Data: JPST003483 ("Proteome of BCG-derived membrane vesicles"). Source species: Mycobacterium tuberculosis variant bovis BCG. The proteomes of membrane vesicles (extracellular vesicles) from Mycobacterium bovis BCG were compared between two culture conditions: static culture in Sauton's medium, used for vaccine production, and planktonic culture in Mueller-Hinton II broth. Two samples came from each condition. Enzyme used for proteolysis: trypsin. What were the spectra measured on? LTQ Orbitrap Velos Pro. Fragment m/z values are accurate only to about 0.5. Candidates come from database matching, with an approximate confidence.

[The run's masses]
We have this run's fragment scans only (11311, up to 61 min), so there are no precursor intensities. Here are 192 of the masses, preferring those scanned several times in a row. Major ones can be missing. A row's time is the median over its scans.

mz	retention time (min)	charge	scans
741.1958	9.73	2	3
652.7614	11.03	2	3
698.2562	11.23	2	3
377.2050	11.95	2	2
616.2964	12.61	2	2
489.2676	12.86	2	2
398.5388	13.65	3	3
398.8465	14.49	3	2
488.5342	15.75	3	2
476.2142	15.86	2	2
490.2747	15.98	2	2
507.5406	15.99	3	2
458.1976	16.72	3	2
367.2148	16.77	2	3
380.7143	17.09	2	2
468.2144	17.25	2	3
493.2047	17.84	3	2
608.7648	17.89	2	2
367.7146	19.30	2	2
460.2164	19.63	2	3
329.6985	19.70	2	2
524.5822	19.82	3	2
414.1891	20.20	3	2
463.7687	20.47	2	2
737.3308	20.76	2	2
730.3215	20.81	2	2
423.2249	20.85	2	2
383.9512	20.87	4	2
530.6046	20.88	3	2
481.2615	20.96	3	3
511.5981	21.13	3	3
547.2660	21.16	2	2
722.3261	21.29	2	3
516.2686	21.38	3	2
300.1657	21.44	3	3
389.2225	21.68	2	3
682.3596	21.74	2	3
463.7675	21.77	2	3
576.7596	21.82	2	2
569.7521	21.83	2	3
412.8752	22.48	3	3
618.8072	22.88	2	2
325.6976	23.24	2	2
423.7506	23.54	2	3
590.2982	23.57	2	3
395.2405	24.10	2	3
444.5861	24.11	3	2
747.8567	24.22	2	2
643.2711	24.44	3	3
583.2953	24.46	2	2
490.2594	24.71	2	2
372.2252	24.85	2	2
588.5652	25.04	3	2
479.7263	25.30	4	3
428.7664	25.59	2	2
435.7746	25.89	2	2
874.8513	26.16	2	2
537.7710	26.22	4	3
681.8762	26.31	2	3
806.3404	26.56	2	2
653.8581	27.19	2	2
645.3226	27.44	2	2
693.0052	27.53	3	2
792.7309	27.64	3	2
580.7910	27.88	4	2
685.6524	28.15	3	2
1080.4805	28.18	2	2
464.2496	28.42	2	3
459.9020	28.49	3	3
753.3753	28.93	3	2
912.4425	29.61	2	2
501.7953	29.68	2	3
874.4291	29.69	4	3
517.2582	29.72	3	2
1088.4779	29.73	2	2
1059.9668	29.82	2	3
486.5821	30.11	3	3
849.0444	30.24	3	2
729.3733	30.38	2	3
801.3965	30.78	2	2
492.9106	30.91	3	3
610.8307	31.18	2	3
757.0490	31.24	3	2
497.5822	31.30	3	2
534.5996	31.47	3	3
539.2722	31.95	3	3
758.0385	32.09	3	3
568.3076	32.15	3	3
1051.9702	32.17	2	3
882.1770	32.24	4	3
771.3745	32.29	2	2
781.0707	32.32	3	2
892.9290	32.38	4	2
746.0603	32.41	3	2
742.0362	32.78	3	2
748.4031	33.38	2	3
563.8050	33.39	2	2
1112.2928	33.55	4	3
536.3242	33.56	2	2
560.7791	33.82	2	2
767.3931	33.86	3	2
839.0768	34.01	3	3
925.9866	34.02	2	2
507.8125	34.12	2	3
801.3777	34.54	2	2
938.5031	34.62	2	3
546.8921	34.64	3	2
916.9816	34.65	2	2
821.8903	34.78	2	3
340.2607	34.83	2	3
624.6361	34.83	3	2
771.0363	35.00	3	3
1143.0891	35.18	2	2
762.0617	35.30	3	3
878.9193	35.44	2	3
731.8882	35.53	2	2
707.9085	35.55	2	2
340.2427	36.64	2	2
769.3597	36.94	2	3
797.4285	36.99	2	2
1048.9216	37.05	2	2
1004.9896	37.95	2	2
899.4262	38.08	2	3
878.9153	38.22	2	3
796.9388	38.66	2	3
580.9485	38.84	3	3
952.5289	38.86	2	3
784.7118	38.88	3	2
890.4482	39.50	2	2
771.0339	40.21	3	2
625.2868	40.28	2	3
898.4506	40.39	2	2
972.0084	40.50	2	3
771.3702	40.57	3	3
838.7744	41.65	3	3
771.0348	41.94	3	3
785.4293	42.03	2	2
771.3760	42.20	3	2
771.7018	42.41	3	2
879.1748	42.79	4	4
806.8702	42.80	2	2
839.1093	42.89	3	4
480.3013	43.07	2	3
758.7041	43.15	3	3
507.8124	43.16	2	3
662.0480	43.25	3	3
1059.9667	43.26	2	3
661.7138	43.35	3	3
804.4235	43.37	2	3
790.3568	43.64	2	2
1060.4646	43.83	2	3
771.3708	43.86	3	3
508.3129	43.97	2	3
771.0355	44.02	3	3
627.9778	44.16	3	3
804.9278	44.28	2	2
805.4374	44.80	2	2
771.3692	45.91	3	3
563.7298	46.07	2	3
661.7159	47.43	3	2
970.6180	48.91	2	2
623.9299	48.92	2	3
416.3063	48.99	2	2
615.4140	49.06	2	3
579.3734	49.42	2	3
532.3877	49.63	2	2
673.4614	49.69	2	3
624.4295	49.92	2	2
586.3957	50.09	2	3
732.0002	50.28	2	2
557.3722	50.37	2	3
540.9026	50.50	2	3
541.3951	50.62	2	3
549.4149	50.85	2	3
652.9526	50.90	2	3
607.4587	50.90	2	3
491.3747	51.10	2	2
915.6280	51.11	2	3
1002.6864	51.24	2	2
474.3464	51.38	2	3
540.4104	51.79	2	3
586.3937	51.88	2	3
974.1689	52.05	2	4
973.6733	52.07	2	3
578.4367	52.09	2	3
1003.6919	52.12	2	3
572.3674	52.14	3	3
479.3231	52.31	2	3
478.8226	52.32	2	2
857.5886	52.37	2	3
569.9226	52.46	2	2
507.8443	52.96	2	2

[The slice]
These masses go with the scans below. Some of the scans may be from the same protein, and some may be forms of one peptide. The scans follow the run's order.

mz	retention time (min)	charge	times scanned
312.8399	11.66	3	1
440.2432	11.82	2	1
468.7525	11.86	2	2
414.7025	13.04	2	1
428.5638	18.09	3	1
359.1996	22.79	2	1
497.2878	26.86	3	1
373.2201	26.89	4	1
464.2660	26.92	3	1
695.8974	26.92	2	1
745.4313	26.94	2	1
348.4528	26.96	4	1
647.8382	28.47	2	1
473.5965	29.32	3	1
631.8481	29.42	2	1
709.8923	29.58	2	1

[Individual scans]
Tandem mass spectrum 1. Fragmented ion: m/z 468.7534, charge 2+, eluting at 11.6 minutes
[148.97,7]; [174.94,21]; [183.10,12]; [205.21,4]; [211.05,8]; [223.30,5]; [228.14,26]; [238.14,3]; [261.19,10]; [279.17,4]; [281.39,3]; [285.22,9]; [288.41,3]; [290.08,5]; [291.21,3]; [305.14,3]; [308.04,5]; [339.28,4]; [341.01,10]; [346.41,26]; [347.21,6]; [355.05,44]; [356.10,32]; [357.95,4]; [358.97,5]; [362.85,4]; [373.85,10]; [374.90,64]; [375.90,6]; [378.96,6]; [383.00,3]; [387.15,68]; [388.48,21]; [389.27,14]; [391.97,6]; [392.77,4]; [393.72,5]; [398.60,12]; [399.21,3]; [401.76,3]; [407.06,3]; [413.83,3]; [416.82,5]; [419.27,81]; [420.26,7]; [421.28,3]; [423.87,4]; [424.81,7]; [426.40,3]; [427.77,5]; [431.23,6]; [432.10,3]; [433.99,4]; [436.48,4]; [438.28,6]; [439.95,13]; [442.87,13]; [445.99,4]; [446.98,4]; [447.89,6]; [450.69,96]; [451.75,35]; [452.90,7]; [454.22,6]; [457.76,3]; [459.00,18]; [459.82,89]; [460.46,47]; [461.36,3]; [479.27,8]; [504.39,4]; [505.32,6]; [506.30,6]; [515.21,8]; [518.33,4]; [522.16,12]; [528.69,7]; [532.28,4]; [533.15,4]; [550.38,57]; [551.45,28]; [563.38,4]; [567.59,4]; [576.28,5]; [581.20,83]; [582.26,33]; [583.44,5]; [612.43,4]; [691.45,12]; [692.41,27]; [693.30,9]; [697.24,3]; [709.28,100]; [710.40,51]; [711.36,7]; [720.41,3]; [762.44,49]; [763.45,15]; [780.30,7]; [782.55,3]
What each peak is: 174.94 -> y1 | 290.08 -> y2 | 387.15 -> y3 | 581.20 -> y4 | 709.28 -> y5 | 355.05 -> y5 2+ | 419.27 -> y6 2+ | 228.14 -> b2 | 550.38 -> b4 | 762.44 -> b6 | 211.05 -> b2-NH3 | 532.28 -> b4-H2O | 459.82 -> p-H2O 2+ | 551.45 -> b4 M+1 | 582.26 -> y4 M+1 | 710.40 -> y5 M+1 | 763.45 -> b6 M+1
Candidate: VKQH(+57.02)PDR (confidence 0.90)

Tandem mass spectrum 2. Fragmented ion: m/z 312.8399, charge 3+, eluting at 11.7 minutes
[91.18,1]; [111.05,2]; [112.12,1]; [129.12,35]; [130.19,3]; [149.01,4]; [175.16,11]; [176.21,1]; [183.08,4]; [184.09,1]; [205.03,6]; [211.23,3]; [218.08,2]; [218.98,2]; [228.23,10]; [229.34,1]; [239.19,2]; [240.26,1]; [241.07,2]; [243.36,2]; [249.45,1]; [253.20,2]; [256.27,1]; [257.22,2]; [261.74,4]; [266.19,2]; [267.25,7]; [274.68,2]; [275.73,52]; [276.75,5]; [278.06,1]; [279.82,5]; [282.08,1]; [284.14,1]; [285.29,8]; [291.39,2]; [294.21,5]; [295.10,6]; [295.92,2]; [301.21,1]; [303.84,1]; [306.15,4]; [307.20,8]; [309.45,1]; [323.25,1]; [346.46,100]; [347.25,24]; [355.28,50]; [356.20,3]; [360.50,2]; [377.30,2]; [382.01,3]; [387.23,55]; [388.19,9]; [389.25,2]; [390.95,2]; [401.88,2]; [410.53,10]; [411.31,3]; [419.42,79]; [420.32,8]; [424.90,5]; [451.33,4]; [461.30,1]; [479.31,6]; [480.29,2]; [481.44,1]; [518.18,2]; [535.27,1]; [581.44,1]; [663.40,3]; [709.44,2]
Same neutral mass as scan 1, at another charge and at about the same time. The peaks in common include scan 1's b2, y1, y3, y5 2+ and y6 2+.
What each peak is: 175.16 -> y1 | 387.23 -> y3 | 291.39 -> y4 2+ | 355.28 -> y5 2+ | 419.42 -> y6 2+ | 228.23 -> b2 | 275.73 -> b4 2+ | 410.53 -> y6-H2O 2+ | 307.20 -> p-H2O 3+ | 388.19 -> y3 M+1
Candidate: VKQH(+57.02)PDR (confidence 0.75)

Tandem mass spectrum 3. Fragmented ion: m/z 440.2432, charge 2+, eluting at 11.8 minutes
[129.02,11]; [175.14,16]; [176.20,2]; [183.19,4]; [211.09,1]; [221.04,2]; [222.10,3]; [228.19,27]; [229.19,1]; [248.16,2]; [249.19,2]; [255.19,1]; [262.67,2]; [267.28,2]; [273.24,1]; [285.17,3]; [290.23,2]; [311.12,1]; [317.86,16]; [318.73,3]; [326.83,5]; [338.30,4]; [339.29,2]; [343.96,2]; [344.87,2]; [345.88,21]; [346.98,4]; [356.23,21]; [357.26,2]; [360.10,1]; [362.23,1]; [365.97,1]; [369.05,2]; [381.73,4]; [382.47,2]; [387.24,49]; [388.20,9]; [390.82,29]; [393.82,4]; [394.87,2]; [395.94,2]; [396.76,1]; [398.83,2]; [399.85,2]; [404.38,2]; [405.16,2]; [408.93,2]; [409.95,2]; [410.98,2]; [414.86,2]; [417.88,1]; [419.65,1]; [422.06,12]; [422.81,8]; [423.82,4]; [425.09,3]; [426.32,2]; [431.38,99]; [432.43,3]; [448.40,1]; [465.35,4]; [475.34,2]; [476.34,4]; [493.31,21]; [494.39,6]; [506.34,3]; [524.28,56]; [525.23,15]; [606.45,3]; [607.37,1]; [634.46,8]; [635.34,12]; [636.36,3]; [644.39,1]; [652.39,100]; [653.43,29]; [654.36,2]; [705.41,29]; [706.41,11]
Against scan 1, this peptide measures about 57.02 Da lighter. Shared peaks include that scan's b2, y1 and y3. Moved by the same mass, divided by the ion's charge: that scan's b4 to 493.31, b6 to 705.41, y4 to 524.28, y5 to 652.39, y6 2+ to 390.82.
What each peak is: 175.14 -> y1 | 387.24 -> y3 | 524.28 -> y4 | 652.39 -> y5 | 390.82 -> y6 2+ | 228.19 -> b2 | 356.23 -> b3 | 493.31 -> b4 | 705.41 -> b6 | 506.34 -> y4-H2O | 635.34 -> y5-NH3 | 317.86 -> y5-H2O 2+ | 338.30 -> b3-H2O | 476.34 -> b4-NH3 | 465.35 -> a4 | 431.38 -> p-H2O 2+ | 357.26 -> b3 M+1 | 388.20 -> y3 M+1 | 494.39 -> b4 M+1 | 525.23 -> y4 M+1 | 636.36 -> y5-NH3 M+1 | 653.43 -> y5 M+1 | 706.41 -> b6 M+1
Candidate: VKQHPDR (confidence 0.99)

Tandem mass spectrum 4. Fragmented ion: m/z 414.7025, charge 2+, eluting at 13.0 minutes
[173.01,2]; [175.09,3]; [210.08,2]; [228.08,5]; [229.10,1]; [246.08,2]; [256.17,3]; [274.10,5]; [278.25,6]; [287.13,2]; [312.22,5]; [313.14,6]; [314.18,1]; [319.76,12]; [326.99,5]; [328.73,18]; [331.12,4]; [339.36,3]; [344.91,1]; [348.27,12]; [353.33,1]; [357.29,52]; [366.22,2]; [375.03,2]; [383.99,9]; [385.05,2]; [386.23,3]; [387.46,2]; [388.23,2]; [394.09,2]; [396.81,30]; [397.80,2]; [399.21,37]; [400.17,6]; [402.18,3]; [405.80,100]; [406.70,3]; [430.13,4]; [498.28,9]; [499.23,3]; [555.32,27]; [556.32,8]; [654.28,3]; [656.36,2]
What each peak is: 175.09 -> y1 | 312.22 -> y2 | 399.21 -> y3 | 498.28 -> y4 | 555.32 -> y5 | 278.25 -> y5 2+ | 656.36 -> y6 | 328.73 -> y6 2+ | 357.29 -> y7 2+ | 274.10 -> b3 | 331.12 -> b4 | 430.13 -> b5 | 654.28 -> b7 | 319.76 -> y6-H2O 2+ | 348.27 -> y7-H2O 2+ | 256.17 -> b3-H2O | 313.14 -> b4-H2O | 246.08 -> a3 | 402.18 -> a5 | 405.80 -> p-H2O 2+ | 400.17 -> y3 M+1 | 556.32 -> y5 M+1
Candidate: DGTGVSHR (confidence 0.99)

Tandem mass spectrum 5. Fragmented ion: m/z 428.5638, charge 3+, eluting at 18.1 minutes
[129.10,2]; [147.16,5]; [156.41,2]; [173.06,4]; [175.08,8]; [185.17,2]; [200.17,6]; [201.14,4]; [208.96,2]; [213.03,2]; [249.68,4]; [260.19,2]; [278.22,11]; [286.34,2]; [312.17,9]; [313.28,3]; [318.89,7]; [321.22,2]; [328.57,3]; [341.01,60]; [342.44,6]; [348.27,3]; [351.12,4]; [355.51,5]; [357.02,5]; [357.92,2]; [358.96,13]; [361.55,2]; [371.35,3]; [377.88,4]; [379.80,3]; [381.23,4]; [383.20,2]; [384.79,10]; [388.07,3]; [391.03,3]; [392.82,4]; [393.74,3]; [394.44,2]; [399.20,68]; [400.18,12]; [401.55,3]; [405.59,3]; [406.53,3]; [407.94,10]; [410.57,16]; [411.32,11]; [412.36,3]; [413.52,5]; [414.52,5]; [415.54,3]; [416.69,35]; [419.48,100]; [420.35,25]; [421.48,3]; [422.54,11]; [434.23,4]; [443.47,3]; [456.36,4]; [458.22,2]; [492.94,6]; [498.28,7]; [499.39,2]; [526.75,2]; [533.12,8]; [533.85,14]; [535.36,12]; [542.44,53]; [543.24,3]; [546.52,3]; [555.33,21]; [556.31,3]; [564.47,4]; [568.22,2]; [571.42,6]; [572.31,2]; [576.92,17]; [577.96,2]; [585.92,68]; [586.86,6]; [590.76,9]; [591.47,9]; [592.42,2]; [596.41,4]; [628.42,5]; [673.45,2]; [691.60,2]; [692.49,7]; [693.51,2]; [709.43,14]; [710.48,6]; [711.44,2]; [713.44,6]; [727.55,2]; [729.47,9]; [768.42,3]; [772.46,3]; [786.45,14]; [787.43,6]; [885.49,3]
Compared with scan 4, this peptide measures about 455.28 Da heavier. Shared peaks include that scan's y1, y2, y3, y4, y5 and y5 2+. Moved by the same mass: scan 4's b3 to 729.47 (b7 here), b4 to 786.45 (b8 here), b5 to 885.49 (b9 here).
What each peak is: 175.08 -> y1 | 312.17 -> y2 | 399.20 -> y3 | 498.28 -> y4 | 555.33 -> y5 | 278.22 -> y5 2+ | 713.44 -> y7 | 542.44 -> y10 2+ | 585.92 -> y11 2+ | 456.36 -> b4 | 571.42 -> b5 | 628.42 -> b6 | 729.47 -> b7 | 786.45 -> b8 | 885.49 -> b9 | 381.23 -> y3-H2O | 576.92 -> y11-H2O 2+ | 384.79 -> b8-H2O 2+ | 422.54 -> p-H2O 3+ | 400.18 -> y3 M+1 | 499.39 -> y4 M+1 | 556.31 -> y5 M+1 | 572.31 -> b5 M+1 | 787.43 -> b8 M+1
Candidate: LSVRDGTGVSHR (confidence 0.99)

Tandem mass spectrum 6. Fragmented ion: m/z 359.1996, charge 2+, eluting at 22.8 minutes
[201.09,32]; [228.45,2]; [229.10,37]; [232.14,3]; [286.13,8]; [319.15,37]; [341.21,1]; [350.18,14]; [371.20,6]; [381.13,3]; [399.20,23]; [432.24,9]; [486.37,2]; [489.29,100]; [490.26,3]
What each peak is: 232.14 -> y2 | 319.15 -> y3 | 432.24 -> y4 | 489.29 -> y5 | 229.10 -> b2 | 286.13 -> b3 | 399.20 -> b4 | 486.37 -> b5 | 381.13 -> b4-H2O | 201.09 -> a2 | 371.20 -> a4 | 350.18 -> p-H2O 2+ | 490.26 -> y5 M+1
Candidate: DLGISGR (confidence 0.99)

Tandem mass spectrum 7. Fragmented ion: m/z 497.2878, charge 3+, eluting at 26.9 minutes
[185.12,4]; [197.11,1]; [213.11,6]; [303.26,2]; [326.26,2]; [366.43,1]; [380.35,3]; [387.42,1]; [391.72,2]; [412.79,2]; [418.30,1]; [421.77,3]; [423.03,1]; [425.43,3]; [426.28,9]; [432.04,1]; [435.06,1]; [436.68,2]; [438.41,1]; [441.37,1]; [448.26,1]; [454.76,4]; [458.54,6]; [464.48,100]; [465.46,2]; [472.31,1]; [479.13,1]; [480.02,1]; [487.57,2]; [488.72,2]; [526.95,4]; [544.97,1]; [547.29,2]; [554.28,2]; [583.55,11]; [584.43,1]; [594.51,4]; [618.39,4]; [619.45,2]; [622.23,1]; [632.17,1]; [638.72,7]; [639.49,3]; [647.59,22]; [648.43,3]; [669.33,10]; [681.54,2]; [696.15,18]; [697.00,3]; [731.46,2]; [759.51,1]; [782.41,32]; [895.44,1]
What each peak is: 618.39 -> y5 | 731.46 -> y6 | 526.95 -> y9 2+ | 583.55 -> y10 2+ | 647.59 -> y11 2+ | 696.15 -> y12 2+ | 464.48 -> y12 3+ | 380.35 -> b7 2+ | 436.68 -> b8 2+ | 594.51 -> b11 2+ | 619.45 -> y5 M+1
Candidate: VPQLAIHLAEDRK (confidence 0.99)

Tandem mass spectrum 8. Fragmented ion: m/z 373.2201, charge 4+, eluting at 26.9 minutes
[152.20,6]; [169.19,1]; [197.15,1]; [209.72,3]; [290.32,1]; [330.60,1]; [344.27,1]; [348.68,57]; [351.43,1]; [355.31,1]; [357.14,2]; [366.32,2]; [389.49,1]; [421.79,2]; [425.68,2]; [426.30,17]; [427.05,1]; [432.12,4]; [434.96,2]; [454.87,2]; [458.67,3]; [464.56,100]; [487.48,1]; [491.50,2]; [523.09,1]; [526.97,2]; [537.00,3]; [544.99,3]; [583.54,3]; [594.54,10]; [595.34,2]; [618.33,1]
The same neutral mass as scan 7, in a different charge state and at about the same time. Shared peaks include that scan's b11 2+, y9 2+, y10 2+ and y12 3+.
What each peak is: 152.20 -> y2 2+ | 209.72 -> y3 2+ | 434.96 -> y7 2+ | 526.97 -> y9 2+ | 583.54 -> y10 2+ | 432.12 -> y11 3+ | 464.56 -> y12 3+ | 537.00 -> b10 2+ | 594.54 -> b11 2+
Candidate: VPQLAIHLAEDRK (confidence 0.99)

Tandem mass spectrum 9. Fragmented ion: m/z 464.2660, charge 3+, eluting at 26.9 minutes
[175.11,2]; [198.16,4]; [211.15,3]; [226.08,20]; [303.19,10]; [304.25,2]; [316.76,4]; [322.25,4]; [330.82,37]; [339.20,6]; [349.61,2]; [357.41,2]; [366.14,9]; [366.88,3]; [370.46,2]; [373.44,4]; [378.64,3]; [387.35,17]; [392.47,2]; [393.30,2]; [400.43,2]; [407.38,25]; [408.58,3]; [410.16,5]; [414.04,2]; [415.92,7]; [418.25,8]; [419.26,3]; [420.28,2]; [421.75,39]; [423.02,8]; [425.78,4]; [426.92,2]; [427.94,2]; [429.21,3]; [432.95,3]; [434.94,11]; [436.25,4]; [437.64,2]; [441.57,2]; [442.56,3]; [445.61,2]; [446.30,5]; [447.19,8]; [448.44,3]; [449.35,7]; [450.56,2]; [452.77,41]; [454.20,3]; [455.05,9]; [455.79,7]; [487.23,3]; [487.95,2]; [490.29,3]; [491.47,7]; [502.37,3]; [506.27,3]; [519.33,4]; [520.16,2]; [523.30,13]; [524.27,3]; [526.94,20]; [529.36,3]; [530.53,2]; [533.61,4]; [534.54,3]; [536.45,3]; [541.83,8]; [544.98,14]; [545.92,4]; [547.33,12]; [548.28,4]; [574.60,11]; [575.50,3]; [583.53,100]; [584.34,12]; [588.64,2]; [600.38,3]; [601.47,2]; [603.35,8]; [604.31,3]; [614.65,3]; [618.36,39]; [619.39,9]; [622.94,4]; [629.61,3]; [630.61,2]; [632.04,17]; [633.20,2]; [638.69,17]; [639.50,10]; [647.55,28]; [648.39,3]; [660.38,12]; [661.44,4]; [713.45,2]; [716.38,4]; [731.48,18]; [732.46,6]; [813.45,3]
Against scan 7, this peptide measures about 99.07 Da lighter. Shared peaks include that scan's y5, y6, y9 2+, y10 2+ and y11 2+. Moved by the same mass, divided by the ion's charge: that scan's b7 2+ to 330.82 (b6 2+ here), b8 2+ to 387.35 (b7 2+ here), b11 2+ to 544.98 (b10 2+ here).
What each peak is: 303.19 -> y2 | 418.25 -> y3 | 547.33 -> y4 | 618.36 -> y5 | 731.48 -> y6 | 366.14 -> y6 2+ | 434.94 -> y7 2+ | 526.94 -> y9 2+ | 583.53 -> y10 2+ | 647.55 -> y11 2+ | 226.08 -> b2 | 339.20 -> b3 | 410.16 -> b4 | 523.30 -> b5 | 660.38 -> b6 | 330.82 -> b6 2+ | 387.35 -> b7 2+ | 544.98 -> b10 2+ | 198.16 -> a2 | 419.26 -> y3 M+1 | 524.27 -> b5 M+1 | 548.28 -> y4 M+1 | 619.39 -> y5 M+1 | 661.44 -> b6 M+1 | 732.46 -> y6 M+1
Candidate: PQLAIHLAEDRK (confidence 0.99)

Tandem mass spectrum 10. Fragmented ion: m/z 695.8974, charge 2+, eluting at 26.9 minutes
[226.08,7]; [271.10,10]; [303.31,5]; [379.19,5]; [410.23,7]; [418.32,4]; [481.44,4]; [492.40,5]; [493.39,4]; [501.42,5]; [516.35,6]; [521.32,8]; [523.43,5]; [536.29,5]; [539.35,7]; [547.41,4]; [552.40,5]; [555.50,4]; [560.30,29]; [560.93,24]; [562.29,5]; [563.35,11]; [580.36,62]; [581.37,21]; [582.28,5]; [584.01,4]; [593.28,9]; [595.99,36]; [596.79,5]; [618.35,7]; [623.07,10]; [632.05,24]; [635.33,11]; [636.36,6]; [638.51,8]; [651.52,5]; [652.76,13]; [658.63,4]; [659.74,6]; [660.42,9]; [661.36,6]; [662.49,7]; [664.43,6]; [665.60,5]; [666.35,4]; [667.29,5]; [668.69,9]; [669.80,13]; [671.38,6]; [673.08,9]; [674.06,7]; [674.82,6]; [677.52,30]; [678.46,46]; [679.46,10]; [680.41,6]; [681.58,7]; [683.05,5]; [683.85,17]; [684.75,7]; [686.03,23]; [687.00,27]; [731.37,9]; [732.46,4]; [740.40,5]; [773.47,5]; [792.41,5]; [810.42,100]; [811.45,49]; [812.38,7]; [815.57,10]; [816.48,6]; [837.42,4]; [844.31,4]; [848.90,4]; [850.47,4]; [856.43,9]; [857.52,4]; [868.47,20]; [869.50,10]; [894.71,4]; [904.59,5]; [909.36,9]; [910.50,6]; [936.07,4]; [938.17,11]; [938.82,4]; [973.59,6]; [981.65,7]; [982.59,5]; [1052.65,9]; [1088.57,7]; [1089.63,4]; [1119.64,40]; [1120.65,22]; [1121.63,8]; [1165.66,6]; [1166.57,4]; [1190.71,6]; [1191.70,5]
The same neutral mass as scan 9, at another charge and at about the same time. The peaks in common include scan 9's b4, b5, b6, y2, y3, y4, y5 and y6.
What each peak is: 303.31 -> y2 | 418.32 -> y3 | 547.41 -> y4 | 618.35 -> y5 | 731.37 -> y6 | 868.47 -> y7 | 981.65 -> y8 | 1052.65 -> y9 | 1165.66 -> y10 | 226.08 -> b2 | 410.23 -> b4 | 523.43 -> b5 | 660.42 -> b6 | 773.47 -> b7 | 973.59 -> b9 | 1088.57 -> b10 | 623.07 -> b11 2+ | 850.47 -> y7-H2O | 687.00 -> p-H2O 2+ | 732.46 -> y6 M+1 | 869.50 -> y7 M+1 | 982.59 -> y8 M+1 | 1089.63 -> b10 M+1 | 1166.57 -> y10 M+1
Candidate: PQLAIHLAEDRK (confidence 0.90)

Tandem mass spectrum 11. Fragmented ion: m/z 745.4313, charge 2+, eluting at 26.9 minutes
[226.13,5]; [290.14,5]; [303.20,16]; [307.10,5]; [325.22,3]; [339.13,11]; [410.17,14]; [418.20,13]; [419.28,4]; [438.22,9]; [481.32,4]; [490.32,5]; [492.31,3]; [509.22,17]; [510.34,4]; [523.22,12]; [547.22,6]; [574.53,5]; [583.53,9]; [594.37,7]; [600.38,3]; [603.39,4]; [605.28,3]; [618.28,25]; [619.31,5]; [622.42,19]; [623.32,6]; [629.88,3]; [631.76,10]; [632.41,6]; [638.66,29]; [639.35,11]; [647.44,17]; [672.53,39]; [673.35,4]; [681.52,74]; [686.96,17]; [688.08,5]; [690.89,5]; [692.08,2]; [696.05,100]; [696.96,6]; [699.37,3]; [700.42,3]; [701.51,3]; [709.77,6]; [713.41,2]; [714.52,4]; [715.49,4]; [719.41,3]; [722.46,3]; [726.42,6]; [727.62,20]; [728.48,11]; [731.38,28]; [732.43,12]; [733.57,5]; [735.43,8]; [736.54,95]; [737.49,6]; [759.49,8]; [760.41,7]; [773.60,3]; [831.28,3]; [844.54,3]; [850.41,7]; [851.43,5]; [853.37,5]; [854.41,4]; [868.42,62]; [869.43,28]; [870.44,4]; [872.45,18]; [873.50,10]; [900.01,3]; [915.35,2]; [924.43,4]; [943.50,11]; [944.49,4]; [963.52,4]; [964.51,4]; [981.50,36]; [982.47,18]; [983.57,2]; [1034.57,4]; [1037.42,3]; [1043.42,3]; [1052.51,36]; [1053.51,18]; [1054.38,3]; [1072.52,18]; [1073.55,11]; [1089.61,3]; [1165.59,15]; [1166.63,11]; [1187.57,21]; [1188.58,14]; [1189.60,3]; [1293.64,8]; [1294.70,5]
The same neutral mass as scan 7, in a different charge state and at about the same time. The peaks in common include scan 7's y5, y6, y10 2+, y11 2+ and y12 2+.
What each peak is: 303.20 -> y2 | 418.20 -> y3 | 547.22 -> y4 | 618.28 -> y5 | 731.38 -> y6 | 868.42 -> y7 | 981.50 -> y8 | 1052.51 -> y9 | 1165.59 -> y10 | 583.53 -> y10 2+ | 1293.64 -> y11 | 647.44 -> y11 2+ | 696.05 -> y12 2+ | 325.22 -> b3 | 438.22 -> b4 | 509.22 -> b5 | 622.42 -> b6 | 759.49 -> b7 | 872.45 -> b8 | 943.50 -> b9 | 1072.52 -> b10 | 1187.57 -> b11 | 672.53 -> b12 2+ | 713.41 -> y6-H2O | 850.41 -> y7-H2O | 963.52 -> y8-H2O | 1034.57 -> y9-H2O | 686.96 -> y12-H2O 2+ | 307.10 -> b3-H2O | 492.31 -> b5-NH3 | 605.28 -> b6-NH3 | 410.17 -> a4 | 481.32 -> a5 | 736.54 -> p-H2O 2+ | 419.28 -> y3 M+1 | 510.34 -> b5 M+1 | 619.31 -> y5 M+1 | 623.32 -> b6 M+1 | 732.43 -> y6 M+1 | 869.43 -> y7 M+1 | 873.50 -> b8 M+1 | 944.49 -> b9 M+1 | 982.47 -> y8 M+1 | 1053.51 -> y9 M+1 | 1073.55 -> b10 M+1 | 1166.63 -> y10 M+1 | 1188.58 -> b11 M+1 | 1294.70 -> y11 M+1
Candidate: VPQLAIHLAEDRK (confidence 0.99)

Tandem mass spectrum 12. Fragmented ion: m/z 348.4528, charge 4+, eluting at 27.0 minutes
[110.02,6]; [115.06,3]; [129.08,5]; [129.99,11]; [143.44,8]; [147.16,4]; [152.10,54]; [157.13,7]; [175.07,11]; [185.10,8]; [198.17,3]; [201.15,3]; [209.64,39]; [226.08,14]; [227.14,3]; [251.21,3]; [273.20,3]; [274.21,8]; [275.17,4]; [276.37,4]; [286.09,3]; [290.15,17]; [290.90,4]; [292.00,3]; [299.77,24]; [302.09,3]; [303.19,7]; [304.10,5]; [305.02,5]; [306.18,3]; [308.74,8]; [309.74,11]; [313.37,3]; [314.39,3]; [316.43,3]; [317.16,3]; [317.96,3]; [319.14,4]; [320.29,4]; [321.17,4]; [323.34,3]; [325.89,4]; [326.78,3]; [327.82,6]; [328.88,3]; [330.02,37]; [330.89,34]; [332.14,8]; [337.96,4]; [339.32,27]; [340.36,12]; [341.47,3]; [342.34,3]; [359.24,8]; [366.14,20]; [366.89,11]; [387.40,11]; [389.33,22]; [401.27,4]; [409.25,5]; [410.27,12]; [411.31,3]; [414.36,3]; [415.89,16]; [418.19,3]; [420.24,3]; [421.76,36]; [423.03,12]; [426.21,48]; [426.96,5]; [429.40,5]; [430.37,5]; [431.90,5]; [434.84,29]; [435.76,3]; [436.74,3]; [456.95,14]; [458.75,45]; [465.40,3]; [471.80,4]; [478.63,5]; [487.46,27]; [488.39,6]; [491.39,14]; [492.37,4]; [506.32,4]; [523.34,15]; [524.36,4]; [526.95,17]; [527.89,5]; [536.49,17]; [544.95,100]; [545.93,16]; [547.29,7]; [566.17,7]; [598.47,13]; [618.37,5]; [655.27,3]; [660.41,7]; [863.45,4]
The same neutral mass as scan 10, in a different charge state and at about the same time. The peaks in common include scan 10's b2, b4, b5, b6, y2, y3, y4 and y5.
What each peak is: 147.16 -> y1 | 303.19 -> y2 | 152.10 -> y2 2+ | 418.19 -> y3 | 209.64 -> y3 2+ | 547.29 -> y4 | 274.21 -> y4 2+ | 618.37 -> y5 | 309.74 -> y5 2+ | 366.14 -> y6 2+ | 434.84 -> y7 2+ | 491.39 -> y8 2+ | 526.95 -> y9 2+ | 389.33 -> y10 3+ | 226.08 -> b2 | 339.32 -> b3 | 410.27 -> b4 | 523.34 -> b5 | 660.41 -> b6 | 387.40 -> b7 2+ | 423.03 -> b8 2+ | 487.46 -> b9 2+ | 544.95 -> b10 2+ | 415.89 -> b11 3+ | 198.17 -> a2 | 110.02 -> imm. H | 411.31 -> b4 M+1 | 524.36 -> b5 M+1
Candidate: PQLAIHLAEDRK (confidence 0.99)

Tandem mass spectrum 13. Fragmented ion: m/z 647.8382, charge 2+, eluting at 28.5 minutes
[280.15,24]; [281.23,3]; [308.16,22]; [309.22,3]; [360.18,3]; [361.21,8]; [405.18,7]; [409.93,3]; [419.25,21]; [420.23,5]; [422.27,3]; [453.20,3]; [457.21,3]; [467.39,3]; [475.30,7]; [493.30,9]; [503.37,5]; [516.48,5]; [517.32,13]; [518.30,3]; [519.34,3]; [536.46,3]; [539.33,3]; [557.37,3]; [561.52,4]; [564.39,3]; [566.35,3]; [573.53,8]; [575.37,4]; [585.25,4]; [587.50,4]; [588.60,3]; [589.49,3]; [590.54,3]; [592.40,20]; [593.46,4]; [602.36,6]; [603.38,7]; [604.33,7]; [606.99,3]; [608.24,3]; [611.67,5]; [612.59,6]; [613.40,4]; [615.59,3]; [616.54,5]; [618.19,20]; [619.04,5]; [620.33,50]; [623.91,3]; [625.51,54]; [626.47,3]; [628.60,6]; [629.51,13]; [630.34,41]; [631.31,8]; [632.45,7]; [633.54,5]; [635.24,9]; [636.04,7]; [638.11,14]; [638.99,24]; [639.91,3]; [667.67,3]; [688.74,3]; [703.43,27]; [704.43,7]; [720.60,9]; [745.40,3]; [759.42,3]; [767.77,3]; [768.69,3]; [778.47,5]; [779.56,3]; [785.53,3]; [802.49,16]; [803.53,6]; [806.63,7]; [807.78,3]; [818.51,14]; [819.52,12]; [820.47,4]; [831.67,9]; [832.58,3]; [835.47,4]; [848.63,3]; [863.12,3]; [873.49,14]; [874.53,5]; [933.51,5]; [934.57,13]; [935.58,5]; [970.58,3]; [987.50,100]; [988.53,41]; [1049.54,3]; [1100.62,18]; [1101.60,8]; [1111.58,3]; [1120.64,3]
What each peak is: 361.21 -> y3 | 517.32 -> y5 | 703.43 -> y6 | 802.49 -> y7 | 873.49 -> y8 | 987.50 -> y9 | 1100.62 -> y10 | 308.16 -> b2 | 422.27 -> b3 | 493.30 -> b4 | 592.40 -> b5 | 778.47 -> b6 | 835.47 -> b7 | 934.57 -> b8 | 1120.64 -> b10 | 405.18 -> b3-NH3 | 475.30 -> b4-H2O | 575.37 -> b5-NH3 | 818.51 -> b7-NH3 | 280.15 -> a2 | 638.99 -> p-H2O 2+ | 518.30 -> y5 M+1 | 593.46 -> b5 M+1 | 704.43 -> y6 M+1 | 779.56 -> b6 M+1 | 803.53 -> y7 M+1 | 874.53 -> y8 M+1 | 935.58 -> b8 M+1 | 988.53 -> y9 M+1 | 1101.60 -> y10 M+1
Candidate: H(+57.02)INAVWGVGER (confidence 0.65); else (+57.02)-HINAVWGVGER (confidence 0.20)

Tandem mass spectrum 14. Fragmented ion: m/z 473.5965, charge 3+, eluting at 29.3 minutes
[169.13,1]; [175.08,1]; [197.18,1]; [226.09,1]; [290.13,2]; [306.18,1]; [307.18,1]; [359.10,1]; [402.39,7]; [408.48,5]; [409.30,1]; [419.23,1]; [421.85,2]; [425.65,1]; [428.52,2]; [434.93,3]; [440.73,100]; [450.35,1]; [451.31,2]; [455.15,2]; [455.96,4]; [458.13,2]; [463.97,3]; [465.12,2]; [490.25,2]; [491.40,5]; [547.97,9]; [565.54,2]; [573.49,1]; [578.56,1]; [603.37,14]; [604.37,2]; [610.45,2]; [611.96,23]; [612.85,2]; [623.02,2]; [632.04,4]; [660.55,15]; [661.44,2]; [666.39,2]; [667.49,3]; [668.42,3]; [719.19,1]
Against scan 7, this peptide measures about 71.07 Da lighter. Moved by the same mass, divided by the ion's charge: that scan's y10 2+ to 547.97 (y9 2+ here), y11 2+ to 611.96 (y10 2+ here), y12 2+ to 660.55 (y11 2+ here), y12 3+ to 440.73 (y11 3+ here).
What each peak is: 490.25 -> y4 | 603.37 -> y5 | 455.96 -> y7 2+ | 547.97 -> y9 2+ | 611.96 -> y10 2+ | 660.55 -> y11 2+ | 440.73 -> y11 3+ | 565.54 -> b10 2+ | 623.02 -> b11 2+ | 604.37 -> y5 M+1
Candidate: VPQLAIH(+57.02)LAEDR (confidence 0.75)

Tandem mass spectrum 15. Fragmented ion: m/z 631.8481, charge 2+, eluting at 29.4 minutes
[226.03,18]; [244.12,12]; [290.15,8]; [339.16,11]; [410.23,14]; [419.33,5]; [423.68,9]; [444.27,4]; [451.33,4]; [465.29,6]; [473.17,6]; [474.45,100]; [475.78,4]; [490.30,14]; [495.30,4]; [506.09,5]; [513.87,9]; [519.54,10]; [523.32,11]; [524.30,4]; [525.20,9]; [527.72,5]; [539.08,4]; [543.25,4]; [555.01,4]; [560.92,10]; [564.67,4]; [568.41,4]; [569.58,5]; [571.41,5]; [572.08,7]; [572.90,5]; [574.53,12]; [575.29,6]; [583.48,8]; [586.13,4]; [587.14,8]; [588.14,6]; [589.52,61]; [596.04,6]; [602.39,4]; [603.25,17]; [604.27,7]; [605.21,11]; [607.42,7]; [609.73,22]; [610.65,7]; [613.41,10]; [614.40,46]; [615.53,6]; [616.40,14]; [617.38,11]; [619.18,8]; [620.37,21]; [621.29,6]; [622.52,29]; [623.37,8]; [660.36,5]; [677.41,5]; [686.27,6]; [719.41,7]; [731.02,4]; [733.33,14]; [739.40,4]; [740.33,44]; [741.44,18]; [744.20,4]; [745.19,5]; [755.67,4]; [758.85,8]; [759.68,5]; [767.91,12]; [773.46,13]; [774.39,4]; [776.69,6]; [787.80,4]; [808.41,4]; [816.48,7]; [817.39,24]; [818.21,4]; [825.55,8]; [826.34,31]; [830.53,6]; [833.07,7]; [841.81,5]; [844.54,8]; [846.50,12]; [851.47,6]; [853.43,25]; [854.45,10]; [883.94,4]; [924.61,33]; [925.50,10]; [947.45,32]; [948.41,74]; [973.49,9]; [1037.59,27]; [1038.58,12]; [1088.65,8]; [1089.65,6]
Against scan 9, this peptide measures about 128.09 Da lighter. The peaks in common include that scan's b2, b3, b4, b5 and b6. Moved by the same mass, divided by the ion's charge: scan 9's y3 to 290.15 (y2 here), y4 to 419.33 (y3 here), y5 to 490.30 (y4 here), y6 to 603.25 (y5 here), y10 2+ to 519.54 (y9 2+ here).
What each peak is: 290.15 -> y2 | 419.33 -> y3 | 490.30 -> y4 | 603.25 -> y5 | 740.33 -> y6 | 853.43 -> y7 | 924.61 -> y8 | 1037.59 -> y9 | 519.54 -> y9 2+ | 226.03 -> b2 | 339.16 -> b3 | 410.23 -> b4 | 523.32 -> b5 | 660.36 -> b6 | 773.46 -> b7 | 844.54 -> b8 | 973.49 -> b9 | 1088.65 -> b10 | 473.17 -> y4-NH3 | 495.30 -> a5 | 816.48 -> a8 | 524.30 -> b5 M+1 | 604.27 -> y5 M+1 | 741.44 -> y6 M+1 | 774.39 -> b7 M+1 | 854.45 -> y7 M+1 | 925.50 -> y8 M+1 | 1038.58 -> y9 M+1 | 1089.65 -> b10 M+1
Candidate: PQLAIHLAEDR (confidence 0.99)

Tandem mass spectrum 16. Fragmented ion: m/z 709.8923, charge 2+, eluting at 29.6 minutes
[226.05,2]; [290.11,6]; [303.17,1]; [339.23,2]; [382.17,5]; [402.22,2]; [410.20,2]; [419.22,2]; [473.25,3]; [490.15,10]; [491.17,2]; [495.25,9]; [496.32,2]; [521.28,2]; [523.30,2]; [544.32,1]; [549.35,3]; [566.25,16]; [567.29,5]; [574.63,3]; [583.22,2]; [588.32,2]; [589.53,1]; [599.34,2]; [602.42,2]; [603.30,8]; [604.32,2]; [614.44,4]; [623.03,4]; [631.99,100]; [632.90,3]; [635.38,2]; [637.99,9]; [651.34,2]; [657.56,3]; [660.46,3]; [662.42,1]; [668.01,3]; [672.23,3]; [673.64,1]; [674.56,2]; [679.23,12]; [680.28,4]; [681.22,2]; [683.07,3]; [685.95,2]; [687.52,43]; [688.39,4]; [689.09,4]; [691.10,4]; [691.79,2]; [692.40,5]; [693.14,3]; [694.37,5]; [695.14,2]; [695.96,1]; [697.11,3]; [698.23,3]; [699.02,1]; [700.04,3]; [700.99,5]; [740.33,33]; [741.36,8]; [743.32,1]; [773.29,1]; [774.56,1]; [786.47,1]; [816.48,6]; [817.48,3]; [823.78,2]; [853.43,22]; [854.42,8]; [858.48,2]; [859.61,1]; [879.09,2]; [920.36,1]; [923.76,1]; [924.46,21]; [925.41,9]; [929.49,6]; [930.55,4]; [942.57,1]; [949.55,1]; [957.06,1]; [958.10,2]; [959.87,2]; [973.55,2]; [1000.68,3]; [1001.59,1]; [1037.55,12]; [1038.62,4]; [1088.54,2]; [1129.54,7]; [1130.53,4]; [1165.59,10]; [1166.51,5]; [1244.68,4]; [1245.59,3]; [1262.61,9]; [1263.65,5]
Against scan 15, the neutral mass is about 156.09 Da heavier. The peaks in common include scan 15's y2, y4, y5, y6, y7, y8 and y9. Moved by the same mass: that scan's b2 to 382.17 (b3 here), b3 to 495.25 (b4 here), b4 to 566.25 (b5 here), b5 to 679.23 (b6 here), b6 to 816.48 (b7 here).
What each peak is: 290.11 -> y2 | 490.15 -> y4 | 603.30 -> y5 | 740.33 -> y6 | 853.43 -> y7 | 924.46 -> y8 | 1037.55 -> y9 | 1165.59 -> y10 | 1262.61 -> y11 | 631.99 -> y11 2+ | 382.17 -> b3 | 495.25 -> b4 | 566.25 -> b5 | 679.23 -> b6 | 816.48 -> b7 | 929.49 -> b8 | 1000.68 -> b9 | 1129.54 -> b10 | 473.25 -> y4-NH3 | 549.35 -> b5-NH3 | 226.05 -> a2 | 700.99 -> p-H2O 2+ | 491.17 -> y4 M+1 | 496.32 -> b4 M+1 | 567.29 -> b5 M+1 | 604.32 -> y5 M+1 | 680.28 -> b6 M+1 | 741.36 -> y6 M+1 | 817.48 -> b7 M+1 | 854.42 -> y7 M+1 | 925.41 -> y8 M+1 | 930.55 -> b8 M+1 | 1001.59 -> b9 M+1 | 1038.62 -> y9 M+1 | 1130.53 -> b10 M+1 | 1166.51 -> y10 M+1 | 1263.65 -> y11 M+1
Candidate: (+57.02)-VPQLAIHLAEDR (confidence 0.90)

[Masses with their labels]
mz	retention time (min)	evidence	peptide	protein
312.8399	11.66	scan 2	VKQH(+57.02)PDR (uncertain)	apeB, if the peptide is right
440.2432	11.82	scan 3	VKQHPDR	apeB
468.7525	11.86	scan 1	VKQH(+57.02)PDR	apeB
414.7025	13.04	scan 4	DGTGVSHR	apeB
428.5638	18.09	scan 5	LSVRDGTGVSHR	apeB
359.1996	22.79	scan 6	DLGISGR	apeB
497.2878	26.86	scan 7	VPQLAIHLAEDRK	apeB
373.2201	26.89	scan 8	VPQLAIHLAEDRK	apeB
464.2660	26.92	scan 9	PQLAIHLAEDRK	apeB
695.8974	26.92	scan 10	PQLAIHLAEDRK	apeB
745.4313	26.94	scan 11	VPQLAIHLAEDRK	apeB
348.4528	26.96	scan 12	PQLAIHLAEDRK	apeB
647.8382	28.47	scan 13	H(+57.02)INAVWGVGER (site uncertain)	apeB
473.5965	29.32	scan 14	VPQLAIH(+57.02)LAEDR (uncertain)	apeB, if the peptide is right
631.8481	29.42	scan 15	PQLAIHLAEDR	apeB
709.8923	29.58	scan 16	(+57.02)-VPQLAIHLAEDR	apeB

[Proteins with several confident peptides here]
- Scans 1, 3, 4, 5, 6, 7, 8, 9, 10, 11, 12, 13, 15 and 16: 9 peptides of Probable M18 family aminopeptidase 2 (apeB, P9WHT1). These scans cover residues 87-93, 118-136, 147-159 and 168-178 of its 433 residues. Scans 2 and 14 may belong here too.